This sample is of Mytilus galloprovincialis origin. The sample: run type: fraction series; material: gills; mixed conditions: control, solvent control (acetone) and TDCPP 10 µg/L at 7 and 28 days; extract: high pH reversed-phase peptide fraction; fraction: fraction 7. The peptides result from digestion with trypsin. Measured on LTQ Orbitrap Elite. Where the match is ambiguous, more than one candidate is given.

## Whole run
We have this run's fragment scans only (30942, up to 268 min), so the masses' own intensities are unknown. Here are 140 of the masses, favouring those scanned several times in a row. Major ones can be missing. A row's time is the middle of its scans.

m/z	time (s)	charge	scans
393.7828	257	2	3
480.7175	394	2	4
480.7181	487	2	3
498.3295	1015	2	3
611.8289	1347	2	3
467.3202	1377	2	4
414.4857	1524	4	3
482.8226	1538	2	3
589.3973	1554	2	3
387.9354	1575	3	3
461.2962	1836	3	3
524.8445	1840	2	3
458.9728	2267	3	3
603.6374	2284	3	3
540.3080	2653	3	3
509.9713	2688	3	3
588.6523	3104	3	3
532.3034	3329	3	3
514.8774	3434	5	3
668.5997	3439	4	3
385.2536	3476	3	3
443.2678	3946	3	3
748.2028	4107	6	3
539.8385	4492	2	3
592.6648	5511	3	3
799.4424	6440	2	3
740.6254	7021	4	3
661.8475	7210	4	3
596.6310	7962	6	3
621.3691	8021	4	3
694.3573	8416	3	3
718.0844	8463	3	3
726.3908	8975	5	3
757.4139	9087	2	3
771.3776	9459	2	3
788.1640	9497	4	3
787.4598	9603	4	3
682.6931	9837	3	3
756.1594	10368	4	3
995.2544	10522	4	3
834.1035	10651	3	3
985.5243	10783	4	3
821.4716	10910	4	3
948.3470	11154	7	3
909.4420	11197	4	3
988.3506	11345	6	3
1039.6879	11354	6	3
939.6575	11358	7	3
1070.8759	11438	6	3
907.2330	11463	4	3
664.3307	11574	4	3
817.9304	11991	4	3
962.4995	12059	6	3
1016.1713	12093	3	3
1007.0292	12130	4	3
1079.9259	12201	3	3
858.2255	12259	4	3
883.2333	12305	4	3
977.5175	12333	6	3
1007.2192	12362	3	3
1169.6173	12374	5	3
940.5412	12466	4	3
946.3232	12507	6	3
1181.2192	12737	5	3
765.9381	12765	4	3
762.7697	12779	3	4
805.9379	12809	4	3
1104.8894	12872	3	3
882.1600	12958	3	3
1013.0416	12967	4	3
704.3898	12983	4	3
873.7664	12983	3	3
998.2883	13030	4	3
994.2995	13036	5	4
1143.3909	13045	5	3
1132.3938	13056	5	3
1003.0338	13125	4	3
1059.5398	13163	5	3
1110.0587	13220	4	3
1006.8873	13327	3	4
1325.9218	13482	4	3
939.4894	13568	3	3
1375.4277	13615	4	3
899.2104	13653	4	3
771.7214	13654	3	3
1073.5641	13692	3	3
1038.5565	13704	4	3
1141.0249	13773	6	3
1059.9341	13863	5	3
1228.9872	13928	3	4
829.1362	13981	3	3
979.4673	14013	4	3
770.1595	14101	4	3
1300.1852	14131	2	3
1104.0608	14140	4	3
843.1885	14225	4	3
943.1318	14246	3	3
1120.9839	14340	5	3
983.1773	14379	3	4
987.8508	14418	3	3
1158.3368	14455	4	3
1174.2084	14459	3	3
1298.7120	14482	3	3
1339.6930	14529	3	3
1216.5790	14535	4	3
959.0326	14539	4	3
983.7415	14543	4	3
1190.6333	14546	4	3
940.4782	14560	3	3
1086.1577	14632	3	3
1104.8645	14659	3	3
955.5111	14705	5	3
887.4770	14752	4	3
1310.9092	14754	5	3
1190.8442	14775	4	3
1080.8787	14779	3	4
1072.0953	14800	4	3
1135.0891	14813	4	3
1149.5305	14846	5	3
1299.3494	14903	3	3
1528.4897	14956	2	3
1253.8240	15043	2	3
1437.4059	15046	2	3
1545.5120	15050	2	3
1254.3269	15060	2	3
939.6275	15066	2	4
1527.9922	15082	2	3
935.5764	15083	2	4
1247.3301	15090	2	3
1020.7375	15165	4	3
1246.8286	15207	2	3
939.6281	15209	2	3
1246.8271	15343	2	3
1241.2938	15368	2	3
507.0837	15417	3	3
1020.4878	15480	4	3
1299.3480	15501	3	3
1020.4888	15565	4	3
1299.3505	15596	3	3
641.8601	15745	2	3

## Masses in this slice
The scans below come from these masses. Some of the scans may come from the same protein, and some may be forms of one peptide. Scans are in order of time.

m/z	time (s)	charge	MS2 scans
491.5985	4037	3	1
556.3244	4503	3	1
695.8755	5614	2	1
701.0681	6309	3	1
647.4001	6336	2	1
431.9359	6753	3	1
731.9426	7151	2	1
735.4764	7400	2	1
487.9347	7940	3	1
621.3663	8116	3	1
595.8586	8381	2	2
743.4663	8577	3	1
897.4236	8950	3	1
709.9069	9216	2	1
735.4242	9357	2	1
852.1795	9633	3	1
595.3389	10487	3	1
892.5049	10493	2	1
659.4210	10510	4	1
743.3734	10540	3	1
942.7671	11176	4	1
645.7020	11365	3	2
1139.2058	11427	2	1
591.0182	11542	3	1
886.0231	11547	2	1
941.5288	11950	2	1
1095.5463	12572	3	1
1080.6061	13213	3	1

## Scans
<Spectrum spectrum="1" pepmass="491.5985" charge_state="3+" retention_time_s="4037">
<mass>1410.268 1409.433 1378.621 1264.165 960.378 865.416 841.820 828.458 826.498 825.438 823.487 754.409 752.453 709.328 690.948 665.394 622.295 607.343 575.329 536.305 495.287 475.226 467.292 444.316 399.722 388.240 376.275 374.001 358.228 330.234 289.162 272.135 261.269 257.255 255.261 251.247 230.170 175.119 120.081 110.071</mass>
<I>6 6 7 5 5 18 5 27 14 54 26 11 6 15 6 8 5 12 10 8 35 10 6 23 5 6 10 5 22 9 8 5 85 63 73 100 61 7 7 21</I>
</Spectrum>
Candidate: (tmt)-QHLGVSFGENR
Confidence: near certain
Source protein: Uncharacterized protein (MGAL_10B001404, A0A8B6CWY0)
Fragment assignments: {"110.07": "H immonium", "120.08": "F immonium", "175.12": "y1+", "230.17": "tag ion", "272.14": "y2-NH3+", "289.16": "y2+", "330.23": "a1+", "358.23": "b1+", "467.29": "a2+", "475.23": "y4+", "495.29": "b2+", "622.30": "y5+", "665.39": "b4+", "709.33": "y6+", "865.42": "y8+"}

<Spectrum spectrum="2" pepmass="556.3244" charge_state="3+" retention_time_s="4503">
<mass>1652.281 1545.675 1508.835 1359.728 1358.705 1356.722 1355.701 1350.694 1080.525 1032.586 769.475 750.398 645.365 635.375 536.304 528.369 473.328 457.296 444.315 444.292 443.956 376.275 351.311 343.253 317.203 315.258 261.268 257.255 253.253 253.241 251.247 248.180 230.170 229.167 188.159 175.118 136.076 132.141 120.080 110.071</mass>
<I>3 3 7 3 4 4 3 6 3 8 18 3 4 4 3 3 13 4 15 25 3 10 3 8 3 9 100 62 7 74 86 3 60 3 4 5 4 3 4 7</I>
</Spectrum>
Candidate: (tmt)-K(tmt)GC(cam)IDVC(cam)K(tmt)
Confidence: very likely
Source protein: Dynein heavy chain, axonemal (MGAL_10B002920, A0A8B6BVQ6)
Fragment assignments: {"230.17": "tag ion", "376.28": "y1+", "536.30": "y2+", "635.38": "y3+", "750.40": "y4+", "1032.59": "b5+", "1080.53": "y7+"}

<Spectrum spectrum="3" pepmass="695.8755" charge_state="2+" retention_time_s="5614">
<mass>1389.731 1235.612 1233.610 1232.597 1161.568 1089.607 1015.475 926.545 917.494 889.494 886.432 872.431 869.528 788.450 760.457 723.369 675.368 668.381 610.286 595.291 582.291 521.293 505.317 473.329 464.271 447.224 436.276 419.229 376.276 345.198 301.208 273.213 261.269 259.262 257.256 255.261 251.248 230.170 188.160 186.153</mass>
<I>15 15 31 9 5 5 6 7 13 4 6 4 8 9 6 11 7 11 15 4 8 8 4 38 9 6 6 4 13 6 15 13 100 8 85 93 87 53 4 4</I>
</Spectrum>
Candidate: (tmt)-GC(cam)YIYEK(tmt)
Confidence: very likely
Source protein: Trifunctional enzyme subunit alpha, mitochondrial (MGAL_10B033388, A0A8B6CMG1)
Fragment assignments: {"230.17": "tag ion", "376.28": "y1+", "419.23": "a2+", "447.22": "b2+", "505.32": "y2+", "582.29": "a3+", "610.29": "b3+", "668.38": "y3+", "723.37": "b4+", "886.43": "b5+", "1015.48": "b6+"}

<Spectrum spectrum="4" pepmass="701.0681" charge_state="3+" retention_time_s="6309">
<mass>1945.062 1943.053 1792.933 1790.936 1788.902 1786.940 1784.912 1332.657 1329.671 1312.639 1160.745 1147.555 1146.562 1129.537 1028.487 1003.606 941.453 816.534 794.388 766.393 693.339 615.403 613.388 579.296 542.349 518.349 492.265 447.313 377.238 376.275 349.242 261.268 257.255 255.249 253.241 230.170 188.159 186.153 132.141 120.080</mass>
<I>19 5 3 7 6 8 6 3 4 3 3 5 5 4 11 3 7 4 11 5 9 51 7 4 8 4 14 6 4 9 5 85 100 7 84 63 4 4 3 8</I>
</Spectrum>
Candidate: (tmt)-FDSNTFSTK(tmt)PAAK(tmt)
Confidence: near certain
Source protein: Uncharacterized protein (MGAL_10B032120, A0A8B6CYA5)
Fragment assignments: {"120.08": "F immonium", "230.17": "tag ion", "349.24": "a1+", "376.28": "y1+", "377.24": "b1+", "447.31": "y2+", "492.27": "b2+", "518.35": "y3+", "579.30": "b3+", "615.40": "y4+", "693.34": "b4+", "766.39": "a5+", "794.39": "b5+", "941.45": "b6+", "1028.49": "b7+", "1129.54": "b8+", "1160.75": "y7+"}

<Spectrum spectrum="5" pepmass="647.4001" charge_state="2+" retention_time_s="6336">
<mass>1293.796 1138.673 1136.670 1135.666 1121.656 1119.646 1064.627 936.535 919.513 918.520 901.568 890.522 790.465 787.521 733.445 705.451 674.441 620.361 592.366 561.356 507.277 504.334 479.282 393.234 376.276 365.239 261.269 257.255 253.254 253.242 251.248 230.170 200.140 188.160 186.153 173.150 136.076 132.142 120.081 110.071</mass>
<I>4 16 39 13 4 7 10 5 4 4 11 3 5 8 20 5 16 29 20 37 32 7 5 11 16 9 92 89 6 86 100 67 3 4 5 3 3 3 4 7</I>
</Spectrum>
Candidate: (tmt)-YNLIGQK(tmt)
Confidence: toss-up
Other candidates: (tmt)-YNLLGQK(tmt) (toss-up)
Leucine and isoleucine cannot be told apart here.
Source protein: Uncharacterized protein (MGAL_10B032120, A0A8B6CYA5)
Fragment assignments for the first candidate: {"136.08": "Y immonium", "230.17": "tag ion", "365.24": "a1+", "376.28": "y1+", "393.23": "b1+", "479.28": "a2+", "504.33": "y2+", "507.28": "b2+", "561.36": "y3+", "592.37": "a3+", "620.36": "b3+", "674.44": "y4+", "705.45": "a4+", "733.45": "b4+", "787.52": "y5+", "790.47": "b5+", "901.57": "y6+", "918.52": "b6+", "1293.80": "precursor+"}

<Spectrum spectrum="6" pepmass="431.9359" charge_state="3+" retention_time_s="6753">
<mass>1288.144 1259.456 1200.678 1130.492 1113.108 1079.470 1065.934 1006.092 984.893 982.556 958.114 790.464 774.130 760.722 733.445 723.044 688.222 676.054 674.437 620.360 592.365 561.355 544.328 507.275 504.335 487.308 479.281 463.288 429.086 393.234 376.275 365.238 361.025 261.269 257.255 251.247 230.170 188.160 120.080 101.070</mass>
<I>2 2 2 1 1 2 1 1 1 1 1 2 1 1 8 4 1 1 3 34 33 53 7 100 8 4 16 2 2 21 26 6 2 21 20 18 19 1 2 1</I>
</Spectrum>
Candidate: (tmt)-YNLIGQK(tmt)
Confidence: toss-up
Other candidates: (tmt)-YNLLGQK(tmt) (toss-up)
Leucine and isoleucine cannot be told apart here.
Source protein: Uncharacterized protein (MGAL_10B032120, A0A8B6CYA5)
Fragment assignments for the first candidate: {"101.07": "Q immonium", "230.17": "tag ion", "365.24": "a1+", "376.28": "y1+", "393.23": "b1+", "479.28": "a2+", "487.31": "y2-NH3+", "504.34": "y2+", "507.28": "b2+", "544.33": "y3-NH3+", "561.36": "y3+", "592.37": "a3+", "620.36": "b3+", "674.44": "y4+", "733.45": "b4+", "790.46": "b5+"}

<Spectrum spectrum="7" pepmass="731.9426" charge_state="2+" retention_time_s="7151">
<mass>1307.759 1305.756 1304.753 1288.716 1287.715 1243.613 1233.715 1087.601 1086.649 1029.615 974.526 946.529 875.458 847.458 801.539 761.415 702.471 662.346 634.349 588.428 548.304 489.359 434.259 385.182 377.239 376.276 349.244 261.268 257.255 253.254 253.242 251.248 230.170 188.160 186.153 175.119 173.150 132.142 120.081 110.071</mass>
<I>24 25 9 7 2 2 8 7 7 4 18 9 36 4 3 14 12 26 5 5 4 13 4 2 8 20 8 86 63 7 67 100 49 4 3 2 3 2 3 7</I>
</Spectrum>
Candidate: (tmt)-FGGGNVNVLK(tmt)
Confidence: near certain
Source protein: Trifunctional enzyme subunit alpha, mitochondrial (MGAL_10B033388, A0A8B6CMG1)
Fragment assignments: {"120.08": "F immonium", "230.17": "tag ion", "349.24": "a1+", "376.28": "y1+", "377.24": "b1+", "385.18": "internal-GNVN", "434.26": "b2+", "489.36": "y2+", "548.30": "b4+", "588.43": "y3+", "634.35": "a5+", "662.35": "b5+", "702.47": "y4+", "761.42": "b6+", "801.54": "y5+", "847.46": "a7+", "875.46": "b7+", "946.53": "a8+", "974.53": "b8+", "1086.65": "y9+", "1087.60": "b9+"}

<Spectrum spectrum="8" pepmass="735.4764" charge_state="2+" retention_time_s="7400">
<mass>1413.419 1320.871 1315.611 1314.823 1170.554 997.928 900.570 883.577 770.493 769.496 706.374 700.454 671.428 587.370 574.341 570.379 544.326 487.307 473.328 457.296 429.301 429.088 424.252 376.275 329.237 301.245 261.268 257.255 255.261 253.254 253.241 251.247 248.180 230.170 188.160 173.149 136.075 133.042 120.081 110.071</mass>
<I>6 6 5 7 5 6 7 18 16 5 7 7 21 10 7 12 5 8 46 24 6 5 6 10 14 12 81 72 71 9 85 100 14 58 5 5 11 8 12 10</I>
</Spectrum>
Candidate: (tmt)-VQITVINPK(tmt)
Confidence: near certain
Source protein: Dynein heavy chain, axonemal (MGAL_10B002920, A0A8B6BVQ6)
Fragment assignments: {"230.17": "tag ion", "301.25": "a1+", "329.24": "b1+", "376.28": "y1+", "424.25": "internal-VINP", "429.30": "a2+", "457.30": "b2+", "473.33": "y2+", "570.38": "b3+", "587.37": "y3+", "671.43": "b4+", "700.45": "y4+", "770.49": "b5+", "883.58": "b6+", "900.57": "y6+"}

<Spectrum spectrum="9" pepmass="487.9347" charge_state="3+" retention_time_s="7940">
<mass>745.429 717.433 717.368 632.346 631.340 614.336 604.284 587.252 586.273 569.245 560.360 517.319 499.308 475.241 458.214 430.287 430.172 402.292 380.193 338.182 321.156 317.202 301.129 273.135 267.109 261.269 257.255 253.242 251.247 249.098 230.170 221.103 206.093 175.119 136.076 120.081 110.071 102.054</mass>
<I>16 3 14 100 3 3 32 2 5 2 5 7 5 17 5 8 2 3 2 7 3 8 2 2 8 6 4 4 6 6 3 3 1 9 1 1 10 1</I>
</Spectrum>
Candidate: (tmt)-SLSDLIEHYR
Confidence: near certain
Source protein: protein-tyrosine-phosphatase (MGAL_10B073962, A0A8B6CTK1)
Fragment assignments: {"102.05": "E immonium", "110.07": "H immonium", "136.08": "Y immonium", "175.12": "y1+", "230.17": "tag ion", "249.10": "internal-EH-H2O", "267.11": "internal-EH", "273.14": "internal-HY-CO", "301.13": "internal-HY", "317.20": "b1+", "321.16": "y2-NH3+", "338.18": "y2+", "380.19": "internal-IEH", "402.29": "a2+", "430.17": "internal-EHY", "430.29": "b2+", "458.21": "y3-NH3+", "475.24": "y3+", "499.31": "b3-H2O+", "517.32": "b3+", "586.27": "y4-H2O+", "587.25": "y4-NH3+", "604.28": "y4+", "614.34": "b4-H2O+", "632.35": "b4+", "717.37": "y5+", "717.43": "a5+", "745.43": "b5+"}

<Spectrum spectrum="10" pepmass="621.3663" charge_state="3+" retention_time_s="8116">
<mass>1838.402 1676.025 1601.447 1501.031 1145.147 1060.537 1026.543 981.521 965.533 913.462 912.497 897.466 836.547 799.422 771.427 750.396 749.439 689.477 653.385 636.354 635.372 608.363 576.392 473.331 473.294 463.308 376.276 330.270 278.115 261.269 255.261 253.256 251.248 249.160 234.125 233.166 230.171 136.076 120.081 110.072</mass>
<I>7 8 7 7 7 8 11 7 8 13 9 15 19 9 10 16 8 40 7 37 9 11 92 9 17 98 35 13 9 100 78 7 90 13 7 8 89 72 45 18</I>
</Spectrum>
Candidate: IYDK(tmt)YNFLISK(tmt)
Confidence: near certain
Source protein: Dynein heavy chain, axonemal (MGAL_10B002920, A0A8B6BVQ6)
Fragment assignments: {"120.08": "F immonium", "136.08": "Y immonium", "230.17": "tag ion", "249.16": "a2+", "278.12": "internal-YN", "376.28": "y1+", "463.31": "y2+", "473.29": "internal-DK(tmt)", "576.39": "y3+", "635.37": "internal-K(tmt)YN", "636.35": "internal-YDK(tmt)", "689.48": "y4+", "749.44": "b4+", "750.40": "internal-DK(tmt)YN", "799.42": "internal-YDK(tmt)Y", "836.55": "y5+", "912.50": "b5+", "1026.54": "b6+"}

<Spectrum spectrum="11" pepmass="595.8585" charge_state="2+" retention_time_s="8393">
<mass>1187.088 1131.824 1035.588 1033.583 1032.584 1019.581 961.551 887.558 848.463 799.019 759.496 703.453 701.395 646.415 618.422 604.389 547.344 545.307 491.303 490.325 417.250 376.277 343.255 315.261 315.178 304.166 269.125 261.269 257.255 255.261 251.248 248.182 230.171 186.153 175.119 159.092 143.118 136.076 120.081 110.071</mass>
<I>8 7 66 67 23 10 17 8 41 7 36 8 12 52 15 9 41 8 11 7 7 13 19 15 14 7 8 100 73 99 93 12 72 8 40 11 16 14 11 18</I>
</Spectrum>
Candidate: (tmt)-LFGVLQER
Confidence: near certain
Source protein: Uncharacterized protein (MGAL_10B001404, A0A8B6CWY0)
Fragment assignments: {"120.08": "F immonium", "175.12": "y1+", "230.17": "tag ion", "304.17": "y2+", "315.26": "a1+", "343.26": "b1+", "417.25": "internal-FGVL", "490.33": "b2+", "545.31": "y4+", "547.34": "b3+", "618.42": "a4+", "646.42": "b4+", "701.40": "y6+", "759.50": "b5+", "848.46": "y7+", "887.56": "b6+"}

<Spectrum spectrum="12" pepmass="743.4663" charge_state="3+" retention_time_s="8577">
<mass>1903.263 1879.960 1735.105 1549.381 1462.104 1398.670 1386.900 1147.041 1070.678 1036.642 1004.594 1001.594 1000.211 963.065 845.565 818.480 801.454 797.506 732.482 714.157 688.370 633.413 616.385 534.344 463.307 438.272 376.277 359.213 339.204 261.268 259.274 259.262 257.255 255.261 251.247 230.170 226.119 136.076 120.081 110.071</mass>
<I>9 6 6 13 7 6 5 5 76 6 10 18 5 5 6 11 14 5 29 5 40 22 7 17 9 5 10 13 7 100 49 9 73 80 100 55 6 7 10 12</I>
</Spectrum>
Candidate: (tmt)-ELTDLK(tmt)PQLVVASK(tmt)
Confidence: near certain
Source protein: Dynein heavy chain, axonemal (MGAL_10B002920, A0A8B6BVQ6)
Fragment assignments: {"230.17": "tag ion", "339.20": "internal-PQL", "359.21": "b1+", "376.28": "y1+", "438.27": "internal-PQLV", "463.31": "y2+", "534.34": "y3+", "616.39": "y4-NH3+", "633.41": "y4+", "688.37": "b4+", "732.48": "y5+", "801.45": "b5+", "845.57": "y6+", "1070.68": "y8+"}

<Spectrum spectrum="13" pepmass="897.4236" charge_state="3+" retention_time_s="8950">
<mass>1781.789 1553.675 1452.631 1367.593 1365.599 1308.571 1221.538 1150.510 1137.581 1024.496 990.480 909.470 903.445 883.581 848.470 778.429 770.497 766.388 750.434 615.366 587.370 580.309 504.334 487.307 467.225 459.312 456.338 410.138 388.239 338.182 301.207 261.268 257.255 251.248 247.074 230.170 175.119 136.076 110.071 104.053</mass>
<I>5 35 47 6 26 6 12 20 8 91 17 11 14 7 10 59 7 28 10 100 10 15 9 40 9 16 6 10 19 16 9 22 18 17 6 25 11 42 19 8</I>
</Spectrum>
Candidate: (tmt)-ASVQYMDLTSGSAC(cam)SHWLEYR
Confidence: near certain
Source protein: a variant or close relative of Uncharacterized protein (MGAL_10B032120, A0A8B6CYA5)
Fragment assignments: {"104.05": "M immonium", "110.07": "H immonium", "136.08": "Y immonium", "175.12": "y1+", "230.17": "tag ion", "247.07": "internal-MD", "301.21": "b1+", "338.18": "y2+", "388.24": "b2+", "410.14": "internal-YMD", "459.31": "a3+", "467.23": "y3+", "487.31": "b3+", "580.31": "y4+", "587.37": "a4+", "615.37": "b4+", "750.43": "a5+", "766.39": "y5+", "778.43": "b5+", "903.45": "y6+", "909.47": "b6+", "990.48": "y7+", "1024.50": "b7+", "1137.58": "b8+", "1150.51": "y8+", "1221.54": "y9+", "1308.57": "y10+", "1365.60": "y11+", "1452.63": "y12+", "1553.68": "y13+", "1781.79": "y15+"}

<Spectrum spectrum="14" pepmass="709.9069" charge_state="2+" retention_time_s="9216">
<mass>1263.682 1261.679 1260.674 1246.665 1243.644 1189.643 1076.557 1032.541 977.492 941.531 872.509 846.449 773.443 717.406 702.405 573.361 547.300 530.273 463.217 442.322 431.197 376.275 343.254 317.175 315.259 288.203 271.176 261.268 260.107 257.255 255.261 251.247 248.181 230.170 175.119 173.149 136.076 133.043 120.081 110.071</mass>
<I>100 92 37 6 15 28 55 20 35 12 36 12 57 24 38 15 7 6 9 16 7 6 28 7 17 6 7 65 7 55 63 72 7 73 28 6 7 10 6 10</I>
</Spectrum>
Candidate: (tmt)-LVMEAVC(cam)VIR
Confidence: near certain
Source protein: Dynein heavy chain, axonemal (MGAL_10B002920, A0A8B6BVQ6)
Fragment assignments: {"133.04": "C(cam) immonium", "175.12": "y1+", "230.17": "tag ion", "271.18": "y2-NH3+", "288.20": "y2+", "315.26": "a1+", "343.25": "b1+", "431.20": "internal-VMEA", "442.32": "b2+", "530.27": "y4-NH3+", "547.30": "y4+", "573.36": "b3+", "702.41": "b4+", "717.41": "y6+", "773.44": "b5+", "846.45": "y7+", "872.51": "b6+", "977.49": "y8+", "1032.54": "b7+", "1076.56": "y9+"}

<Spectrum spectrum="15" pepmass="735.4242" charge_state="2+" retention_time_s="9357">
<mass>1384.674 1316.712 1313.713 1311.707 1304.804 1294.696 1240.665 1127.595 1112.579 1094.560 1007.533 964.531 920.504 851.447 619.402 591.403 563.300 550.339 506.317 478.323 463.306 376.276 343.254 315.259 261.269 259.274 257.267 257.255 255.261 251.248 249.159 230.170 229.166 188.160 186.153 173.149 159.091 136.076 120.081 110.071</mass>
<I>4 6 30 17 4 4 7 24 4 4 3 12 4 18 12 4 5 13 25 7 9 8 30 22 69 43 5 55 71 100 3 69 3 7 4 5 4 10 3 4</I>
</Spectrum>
Candidate: (tmt)-LYLDWSSK(tmt)
Confidence: near certain
Source protein: Dynein heavy chain, axonemal (MGAL_10B002920, A0A8B6BVQ6)
Fragment assignments: {"136.08": "Y immonium", "159.09": "W immonium", "230.17": "tag ion", "315.26": "a1+", "343.25": "b1+", "376.28": "y1+", "463.31": "y2+", "478.32": "a2+", "506.32": "b2+", "550.34": "y3+", "591.40": "a3+", "619.40": "b3+", "851.45": "y5+", "920.50": "b5+", "964.53": "y6+", "1007.53": "b6+", "1094.56": "b7+", "1127.60": "y7+"}

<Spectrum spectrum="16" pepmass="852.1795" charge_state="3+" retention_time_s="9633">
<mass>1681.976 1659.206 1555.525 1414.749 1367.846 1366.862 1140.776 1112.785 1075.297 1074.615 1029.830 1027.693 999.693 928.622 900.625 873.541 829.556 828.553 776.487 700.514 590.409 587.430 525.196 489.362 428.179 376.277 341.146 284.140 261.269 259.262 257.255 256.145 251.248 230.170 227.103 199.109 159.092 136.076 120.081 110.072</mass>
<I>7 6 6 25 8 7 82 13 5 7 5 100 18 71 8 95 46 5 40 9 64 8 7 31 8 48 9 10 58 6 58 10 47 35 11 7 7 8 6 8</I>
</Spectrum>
Candidate: (tmt)-K(tmt)LEVVLPENSNPWTIK(tmt)
Confidence: near certain
Source protein: Ubiquitin-related modifier 1 homolog (MGAL_10B013838, A0A8B6HS28)
Fragment assignments: {"159.09": "W immonium", "199.11": "internal-PE-CO", "227.10": "internal-PE", "230.17": "tag ion", "256.15": "internal-PW-CO", "284.14": "internal-PW", "341.15": "internal-PEN", "376.28": "y1+", "428.18": "internal-PENS", "489.36": "y2+", "587.43": "b1+", "590.41": "y3+", "700.51": "b2+", "776.49": "y4+", "829.56": "b3+", "873.54": "y5+", "900.63": "a4+", "928.62": "b4+", "999.69": "a5+", "1027.69": "b5+", "1074.62": "y7+", "1112.79": "a6+", "1140.78": "b6+", "1366.86": "b8+", "1414.75": "y10+", "1681.98": "b11+"}

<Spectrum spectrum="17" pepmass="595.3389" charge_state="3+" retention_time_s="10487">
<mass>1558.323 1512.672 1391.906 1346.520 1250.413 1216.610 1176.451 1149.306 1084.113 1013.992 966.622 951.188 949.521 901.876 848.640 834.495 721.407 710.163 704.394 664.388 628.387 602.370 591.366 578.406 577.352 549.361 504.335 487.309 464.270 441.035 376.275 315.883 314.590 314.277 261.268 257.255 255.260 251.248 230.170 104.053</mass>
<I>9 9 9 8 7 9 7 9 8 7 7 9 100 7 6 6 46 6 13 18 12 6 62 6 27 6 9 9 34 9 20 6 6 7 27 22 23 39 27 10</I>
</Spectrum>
Candidate: (tmt)-SFISGLDLMSQK(tmt)
Confidence: near certain
Source protein: Dynein heavy chain, axonemal (MGAL_10B002920, A0A8B6BVQ6)
Fragment assignments: {"104.05": "M immonium", "230.17": "tag ion", "376.28": "y1+", "464.27": "b2+", "487.31": "y2-NH3+", "504.34": "y2+", "549.36": "a3+", "577.35": "b3+", "591.37": "y3+", "664.39": "b4+", "704.39": "y4-H2O+", "721.41": "b5+", "834.50": "b6+", "949.52": "b7+"}

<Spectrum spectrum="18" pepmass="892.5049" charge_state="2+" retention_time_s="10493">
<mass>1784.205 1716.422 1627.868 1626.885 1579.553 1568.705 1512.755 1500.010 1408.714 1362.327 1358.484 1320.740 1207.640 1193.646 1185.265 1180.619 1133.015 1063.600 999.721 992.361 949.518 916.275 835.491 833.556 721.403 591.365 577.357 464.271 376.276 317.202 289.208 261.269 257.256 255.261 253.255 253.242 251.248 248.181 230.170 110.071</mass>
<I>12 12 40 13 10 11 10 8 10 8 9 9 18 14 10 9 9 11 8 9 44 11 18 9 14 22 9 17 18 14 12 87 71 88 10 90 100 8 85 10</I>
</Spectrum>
Same neutral mass as scan 17, at another charge and at about the same time. Recurring here: scan 17's b2+, b3+, b5+, b7+, y1+ and y3+.
Candidate: (tmt)-SFISGLDLMSQK(tmt)
Confidence: near certain
Source protein: Dynein heavy chain, axonemal (MGAL_10B002920, A0A8B6BVQ6)
Fragment assignments: {"230.17": "tag ion", "289.21": "a1+", "317.20": "b1+", "376.28": "y1+", "464.27": "b2+", "577.36": "b3+", "591.37": "y3+", "721.40": "b5+", "835.49": "y5+", "949.52": "b7+", "1063.60": "y7+", "1193.65": "b9+", "1320.74": "y10+"}

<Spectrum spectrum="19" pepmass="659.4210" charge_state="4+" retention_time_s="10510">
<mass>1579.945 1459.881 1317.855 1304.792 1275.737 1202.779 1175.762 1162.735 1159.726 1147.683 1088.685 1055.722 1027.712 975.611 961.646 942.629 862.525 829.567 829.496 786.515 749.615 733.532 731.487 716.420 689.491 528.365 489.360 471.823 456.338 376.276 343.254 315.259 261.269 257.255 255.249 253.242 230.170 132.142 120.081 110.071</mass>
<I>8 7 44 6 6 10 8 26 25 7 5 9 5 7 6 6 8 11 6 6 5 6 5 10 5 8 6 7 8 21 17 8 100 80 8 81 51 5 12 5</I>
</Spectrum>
Candidate: (tmt)-LK(tmt)ELIFQETLDLK(tmt)K(tmt)
Confidence: near certain
Source protein: Mitogen-activated protein kinase (MGAL_10B053474, A0A8B6BY54)
Fragment assignments: {"120.08": "F immonium", "230.17": "tag ion", "315.26": "a1+", "343.25": "b1+", "376.28": "y1+", "471.82": "b4++", "528.37": "b5++", "733.53": "y2+", "942.63": "b4+", "961.65": "y4+", "1055.72": "b5+", "1202.78": "b6+", "1459.88": "b8+", "1579.95": "y9+"}

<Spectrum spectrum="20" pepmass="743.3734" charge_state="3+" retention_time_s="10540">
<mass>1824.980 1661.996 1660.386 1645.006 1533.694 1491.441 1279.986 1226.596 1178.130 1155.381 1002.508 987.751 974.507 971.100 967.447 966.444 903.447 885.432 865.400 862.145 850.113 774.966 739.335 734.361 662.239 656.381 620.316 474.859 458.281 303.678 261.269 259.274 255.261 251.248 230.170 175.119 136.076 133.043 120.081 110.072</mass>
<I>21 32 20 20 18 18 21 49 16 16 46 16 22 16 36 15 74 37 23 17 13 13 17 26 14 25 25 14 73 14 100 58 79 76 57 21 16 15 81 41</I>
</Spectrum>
Candidate: (tmt)-LDPTC(cam)SVFITMNPGYAGR
Confidence: near certain
Source protein: Dynein heavy chain, axonemal (MGAL_10B002920, A0A8B6BVQ6)
Fragment assignments: {"120.08": "F immonium", "133.04": "C(cam) immonium", "136.08": "Y immonium", "175.12": "y1+", "230.17": "tag ion", "458.28": "b2+", "620.32": "y6+", "656.38": "b4+", "734.36": "y7+", "865.40": "y8+", "885.43": "b6-H2O+", "903.45": "b6+", "966.44": "y9+", "1002.51": "b7+", "1226.60": "y11+"}

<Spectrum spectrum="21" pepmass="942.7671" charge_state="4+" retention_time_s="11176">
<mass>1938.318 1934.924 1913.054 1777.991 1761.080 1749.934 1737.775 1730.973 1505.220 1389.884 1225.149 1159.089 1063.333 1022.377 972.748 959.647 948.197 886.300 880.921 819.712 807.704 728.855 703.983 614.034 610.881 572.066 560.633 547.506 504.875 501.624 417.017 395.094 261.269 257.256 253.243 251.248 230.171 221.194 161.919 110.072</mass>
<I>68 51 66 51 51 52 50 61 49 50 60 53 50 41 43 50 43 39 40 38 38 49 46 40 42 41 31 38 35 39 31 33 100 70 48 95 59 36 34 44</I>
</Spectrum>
Candidate: no confident match

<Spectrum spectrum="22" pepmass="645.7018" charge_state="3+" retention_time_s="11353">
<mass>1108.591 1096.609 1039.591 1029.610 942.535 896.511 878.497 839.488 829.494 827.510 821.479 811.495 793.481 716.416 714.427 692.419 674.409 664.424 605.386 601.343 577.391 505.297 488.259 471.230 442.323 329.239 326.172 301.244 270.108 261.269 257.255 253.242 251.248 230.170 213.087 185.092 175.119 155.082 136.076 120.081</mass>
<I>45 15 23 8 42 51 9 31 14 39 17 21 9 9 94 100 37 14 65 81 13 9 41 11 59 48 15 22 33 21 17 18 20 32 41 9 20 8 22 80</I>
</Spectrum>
Candidate: (tmt)-VIYSFGPDIILNQAR
Confidence: near certain
Source protein: Trifunctional enzyme subunit alpha, mitochondrial (MGAL_10B033388, A0A8B6CMG1)
Fragment assignments: {"120.08": "F immonium", "136.08": "Y immonium", "155.08": "internal-GP", "175.12": "y1+", "185.09": "internal-PD-CO", "213.09": "internal-PD", "230.17": "tag ion", "270.11": "internal-GPD", "301.24": "a1+", "326.17": "internal-PDI", "329.24": "b1+", "442.32": "b2+", "471.23": "y4-NH3+", "488.26": "y4+", "577.39": "a3+", "601.34": "y5+", "605.39": "b3+", "664.42": "a4+", "674.41": "b4-H2O+", "692.42": "b4+", "714.43": "y6+", "811.50": "a5+", "821.48": "b5-H2O+", "827.51": "y7+", "839.49": "b5+", "878.50": "b6-H2O+", "896.51": "b6+", "942.54": "y8+", "1039.59": "y9+", "1096.61": "y10+", "1108.59": "b8+"}

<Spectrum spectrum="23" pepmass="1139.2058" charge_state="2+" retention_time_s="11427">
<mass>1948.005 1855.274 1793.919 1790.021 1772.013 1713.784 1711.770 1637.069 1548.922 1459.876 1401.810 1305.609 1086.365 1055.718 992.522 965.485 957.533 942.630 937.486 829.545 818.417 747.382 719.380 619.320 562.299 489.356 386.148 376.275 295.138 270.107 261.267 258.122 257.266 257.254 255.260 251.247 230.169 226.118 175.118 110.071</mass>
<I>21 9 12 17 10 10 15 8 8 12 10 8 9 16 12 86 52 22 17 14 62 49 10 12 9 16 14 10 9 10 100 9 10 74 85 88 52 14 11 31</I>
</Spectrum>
Compared with scan 19, the neutral mass is about 357.26 Da lighter. Recurring here: that scan's b4+, b5+, b8+ and y1+.
Candidate: (tmt)-LK(tmt)ELIFQETLDLK(tmt)
Confidence: very likely
Source protein: Mitogen-activated protein kinase (MGAL_10B053474, A0A8B6BY54)
Fragment assignments: {"230.17": "tag ion", "376.28": "y1+", "489.36": "y2+", "829.55": "b3+", "942.63": "b4+", "1055.72": "b5+", "1459.88": "b8+", "1772.01": "b11-NH3+"}
Likely also present: (tmt)-SSTGGQAFPQC(cam)VFDHWAVMPGDPFDSTSK(tmt)PGEVVTVTR (4+), giving y1+ 175.12, b4+ 562.30, b5+ 619.32, b6+ 747.38, b7+ 818.42, y9+ 957.53, b8+ 965.49, y11+ 1401.81, b14+ 1711.77

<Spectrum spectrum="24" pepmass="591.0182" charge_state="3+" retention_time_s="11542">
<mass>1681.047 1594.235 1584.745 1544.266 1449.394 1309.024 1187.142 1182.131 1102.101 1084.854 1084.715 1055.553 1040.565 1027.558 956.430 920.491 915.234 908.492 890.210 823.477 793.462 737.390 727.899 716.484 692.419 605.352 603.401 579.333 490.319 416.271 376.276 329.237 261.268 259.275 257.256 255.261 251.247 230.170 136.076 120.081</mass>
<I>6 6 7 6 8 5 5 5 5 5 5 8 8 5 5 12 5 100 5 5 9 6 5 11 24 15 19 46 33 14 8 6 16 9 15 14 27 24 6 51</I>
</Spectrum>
Candidate: (tmt)-SVYITDFLLNK(tmt)
Confidence: near certain
Source protein: Dynein heavy chain, axonemal (MGAL_10B002920, A0A8B6BVQ6)
Fragment assignments: {"120.08": "F immonium", "136.08": "Y immonium", "230.17": "tag ion", "376.28": "y1+", "416.27": "b2+", "490.32": "y2+", "579.33": "b3+", "603.40": "y3+", "692.42": "b4+", "716.48": "y4+", "793.46": "b5+", "908.49": "b6+", "1055.55": "b7+"}

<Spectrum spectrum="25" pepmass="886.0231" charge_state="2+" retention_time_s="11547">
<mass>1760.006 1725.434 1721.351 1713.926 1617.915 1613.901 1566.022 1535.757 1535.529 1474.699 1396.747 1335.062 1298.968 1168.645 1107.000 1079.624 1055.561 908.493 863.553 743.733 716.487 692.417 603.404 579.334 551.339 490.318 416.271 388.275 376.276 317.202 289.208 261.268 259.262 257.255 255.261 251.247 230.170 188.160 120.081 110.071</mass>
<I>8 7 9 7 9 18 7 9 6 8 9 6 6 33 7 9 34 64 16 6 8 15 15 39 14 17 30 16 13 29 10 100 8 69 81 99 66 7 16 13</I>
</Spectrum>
The same neutral mass as scan 24, in a different charge state and at about the same time. Shared peaks include scan 24's b3+, b4+, b6+, b7+, y1+, y2+, y3+ and y4+.
Candidate: (tmt)-SVYITDFLLNK(tmt)
Confidence: near certain
Source protein: Dynein heavy chain, axonemal (MGAL_10B002920, A0A8B6BVQ6)
Fragment assignments: {"120.08": "F immonium", "230.17": "tag ion", "289.21": "a1+", "317.20": "b1+", "376.28": "y1+", "388.28": "a2+", "416.27": "b2+", "490.32": "y2+", "551.34": "a3+", "579.33": "b3+", "603.40": "y3+", "692.42": "b4+", "716.49": "y4+", "863.55": "y5+", "908.49": "b6+", "1055.56": "b7+", "1079.62": "y7+", "1168.65": "b8+"}

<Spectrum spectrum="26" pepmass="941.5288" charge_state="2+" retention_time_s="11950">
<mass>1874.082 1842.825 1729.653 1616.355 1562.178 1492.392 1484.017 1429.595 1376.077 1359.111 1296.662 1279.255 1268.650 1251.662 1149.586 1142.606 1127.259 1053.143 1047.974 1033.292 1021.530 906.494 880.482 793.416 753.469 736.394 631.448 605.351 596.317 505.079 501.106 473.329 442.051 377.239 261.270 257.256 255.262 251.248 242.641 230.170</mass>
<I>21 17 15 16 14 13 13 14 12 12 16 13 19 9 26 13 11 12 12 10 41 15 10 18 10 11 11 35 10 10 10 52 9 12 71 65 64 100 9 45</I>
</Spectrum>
Candidate: (tmt)-FVEMGLDQFIPK(tmt)
Confidence: near certain
Source protein: Dynein heavy chain, axonemal (MGAL_10B002920, A0A8B6BVQ6)
Fragment assignments: {"230.17": "tag ion", "377.24": "b1+", "473.33": "y2+", "605.35": "b3+", "736.39": "b4+", "793.42": "b5+", "906.49": "b6+", "1021.53": "b7+", "1149.59": "b8+", "1296.66": "b9+"}

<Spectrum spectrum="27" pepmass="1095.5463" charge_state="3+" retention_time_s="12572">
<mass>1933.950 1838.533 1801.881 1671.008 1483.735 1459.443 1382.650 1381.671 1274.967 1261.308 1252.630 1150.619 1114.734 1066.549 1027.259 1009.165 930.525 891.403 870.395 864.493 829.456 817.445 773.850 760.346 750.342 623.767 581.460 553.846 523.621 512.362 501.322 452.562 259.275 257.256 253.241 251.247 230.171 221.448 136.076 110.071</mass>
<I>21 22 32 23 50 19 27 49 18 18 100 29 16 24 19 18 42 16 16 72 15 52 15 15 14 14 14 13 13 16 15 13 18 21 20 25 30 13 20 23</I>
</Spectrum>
Candidate: (tmt)-AISMGQLYGAFDPVSHEWSDGVLAVSYR
Confidence: very likely
Source protein: Dynein heavy chain, axonemal (MGAL_10B002920, A0A8B6BVQ6)
Fragment assignments: {"110.07": "H immonium", "136.08": "Y immonium", "230.17": "tag ion", "501.32": "b3+", "817.45": "b6+", "864.49": "y8+", "930.53": "b7+", "1066.55": "y10+", "1150.62": "b9+", "1252.63": "y11+", "1381.67": "y12+", "1483.74": "b12+", "1801.88": "y16+"}

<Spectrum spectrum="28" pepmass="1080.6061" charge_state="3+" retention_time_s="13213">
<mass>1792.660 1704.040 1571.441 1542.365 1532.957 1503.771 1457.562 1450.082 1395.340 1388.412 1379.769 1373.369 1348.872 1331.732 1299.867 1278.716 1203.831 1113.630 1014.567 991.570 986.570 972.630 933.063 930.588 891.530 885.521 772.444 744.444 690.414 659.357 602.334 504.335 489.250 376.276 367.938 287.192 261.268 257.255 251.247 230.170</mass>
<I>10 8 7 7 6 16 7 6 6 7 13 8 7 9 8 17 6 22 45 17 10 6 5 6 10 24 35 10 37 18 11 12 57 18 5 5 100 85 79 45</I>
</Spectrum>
Candidate: (tmt)-GSDIGILEVFAGDK(tmt)TSSLTSIWQK(tmt)
Confidence: near certain
Source protein: Uncharacterized protein (MGAL_10B032120, A0A8B6CYA5)
Fragment assignments: {"230.17": "tag ion", "287.19": "b1+", "376.28": "y1+", "489.25": "b3+", "504.34": "y2+", "602.33": "b4+", "659.36": "b5+", "690.41": "y3+", "744.44": "a6+", "772.44": "b6+", "885.52": "b7+", "986.57": "a8+", "991.57": "y6+", "1014.57": "b8+", "1113.63": "b9+", "1278.72": "y9+", "1331.73": "b11+", "1379.77": "y10+", "1503.77": "b13+"}

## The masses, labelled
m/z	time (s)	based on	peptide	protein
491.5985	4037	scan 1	(tmt)-QHLGVSFGENR	Uncharacterized protein (A0A8B6CWY0)
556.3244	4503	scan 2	(tmt)-K(tmt)GC(cam)IDVC(cam)K(tmt)	Dynein heavy chain, axonemal (A0A8B6BVQ6)
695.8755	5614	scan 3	(tmt)-GC(cam)YIYEK(tmt)	Trifunctional enzyme subunit alpha, mitochondrial (A0A8B6CMG1)
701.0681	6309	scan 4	(tmt)-FDSNTFSTK(tmt)PAAK(tmt)	Uncharacterized protein (A0A8B6CYA5)
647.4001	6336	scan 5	(tmt)-YNLIGQK(tmt) (I or L uncertain)	Uncharacterized protein (A0A8B6CYA5)
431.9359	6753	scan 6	(tmt)-YNLIGQK(tmt) (I or L uncertain)	Uncharacterized protein (A0A8B6CYA5)
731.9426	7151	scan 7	(tmt)-FGGGNVNVLK(tmt)	Trifunctional enzyme subunit alpha, mitochondrial (A0A8B6CMG1)
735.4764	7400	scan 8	(tmt)-VQITVINPK(tmt)	Dynein heavy chain, axonemal (A0A8B6BVQ6)
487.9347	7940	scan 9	(tmt)-SLSDLIEHYR	protein-tyrosine-phosphatase (A0A8B6CTK1)
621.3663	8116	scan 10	IYDK(tmt)YNFLISK(tmt)	Dynein heavy chain, axonemal (A0A8B6BVQ6)
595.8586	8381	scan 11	(tmt)-LFGVLQER	Uncharacterized protein (A0A8B6CWY0)
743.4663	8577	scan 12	(tmt)-ELTDLK(tmt)PQLVVASK(tmt)	Dynein heavy chain, axonemal (A0A8B6BVQ6)
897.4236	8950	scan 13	(tmt)-ASVQYMDLTSGSAC(cam)SHWLEYR	a variant or close relative of Uncharacterized protein (A0A8B6CYA5)
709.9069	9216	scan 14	(tmt)-LVMEAVC(cam)VIR	Dynein heavy chain, axonemal (A0A8B6BVQ6)
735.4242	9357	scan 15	(tmt)-LYLDWSSK(tmt)	Dynein heavy chain, axonemal (A0A8B6BVQ6)
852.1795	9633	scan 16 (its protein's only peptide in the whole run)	(tmt)-K(tmt)LEVVLPENSNPWTIK(tmt)	Ubiquitin-related modifier 1 homolog (A0A8B6HS28) (rests on one peptide)
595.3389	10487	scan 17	(tmt)-SFISGLDLMSQK(tmt)	Dynein heavy chain, axonemal (A0A8B6BVQ6)
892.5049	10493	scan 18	(tmt)-SFISGLDLMSQK(tmt)	Dynein heavy chain, axonemal (A0A8B6BVQ6)
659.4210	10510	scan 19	(tmt)-LK(tmt)ELIFQETLDLK(tmt)K(tmt)	Mitogen-activated protein kinase (A0A8B6BY54)
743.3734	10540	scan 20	(tmt)-LDPTC(cam)SVFITMNPGYAGR	Dynein heavy chain, axonemal (A0A8B6BVQ6)
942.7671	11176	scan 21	unknown	-
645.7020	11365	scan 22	(tmt)-VIYSFGPDIILNQAR	Trifunctional enzyme subunit alpha, mitochondrial (A0A8B6CMG1)
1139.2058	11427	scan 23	(tmt)-LK(tmt)ELIFQETLDLK(tmt)	Mitogen-activated protein kinase (A0A8B6BY54)
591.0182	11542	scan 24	(tmt)-SVYITDFLLNK(tmt)	Dynein heavy chain, axonemal (A0A8B6BVQ6)
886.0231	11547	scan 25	(tmt)-SVYITDFLLNK(tmt)	Dynein heavy chain, axonemal (A0A8B6BVQ6)
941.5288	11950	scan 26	(tmt)-FVEMGLDQFIPK(tmt)	Dynein heavy chain, axonemal (A0A8B6BVQ6)
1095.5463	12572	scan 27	(tmt)-AISMGQLYGAFDPVSHEWSDGVLAVSYR	Dynein heavy chain, axonemal (A0A8B6BVQ6)
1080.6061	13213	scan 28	(tmt)-GSDIGILEVFAGDK(tmt)TSSLTSIWQK(tmt)	Uncharacterized protein (A0A8B6CYA5)

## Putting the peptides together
- Scans 1 and 11: 2 peptides of Uncharacterized protein (MGAL_10B001404, A0A8B6CWY0). These scans cover residues 51-58 and 172-182 of its 312 residues.
- Scans 2, 8, 10, 12, 14, 15, 17, 18, 20, 24, 25, 26 and 27: 11 peptides of Dynein heavy chain, axonemal (MGAL_10B002920, A0A8B6BVQ6). These scans cover residues 249-260, 437-444, 482-492, 867-878, 1411-1428, 1631-1667, 1974-1984, 2518-2525, 2598-2611 and 2697-2706 of its 3340 residues.
- Scans 3, 7 and 22: 3 peptides of Trifunctional enzyme subunit alpha, mitochondrial (MGAL_10B033388, A0A8B6CMG1). These scans cover residues 272-286, 612-621 and 636-642 of its 764 residues.
- Scans 4, 5, 6, 13 and 28: 4 peptides of Uncharacterized protein (MGAL_10B032120, A0A8B6CYA5) or of its close relatives.
- Scans 19 and 23: 2 peptides of Mitogen-activated protein kinase (MGAL_10B053474, A0A8B6BY54). These scans cover residues 503-516 of its 522 residues.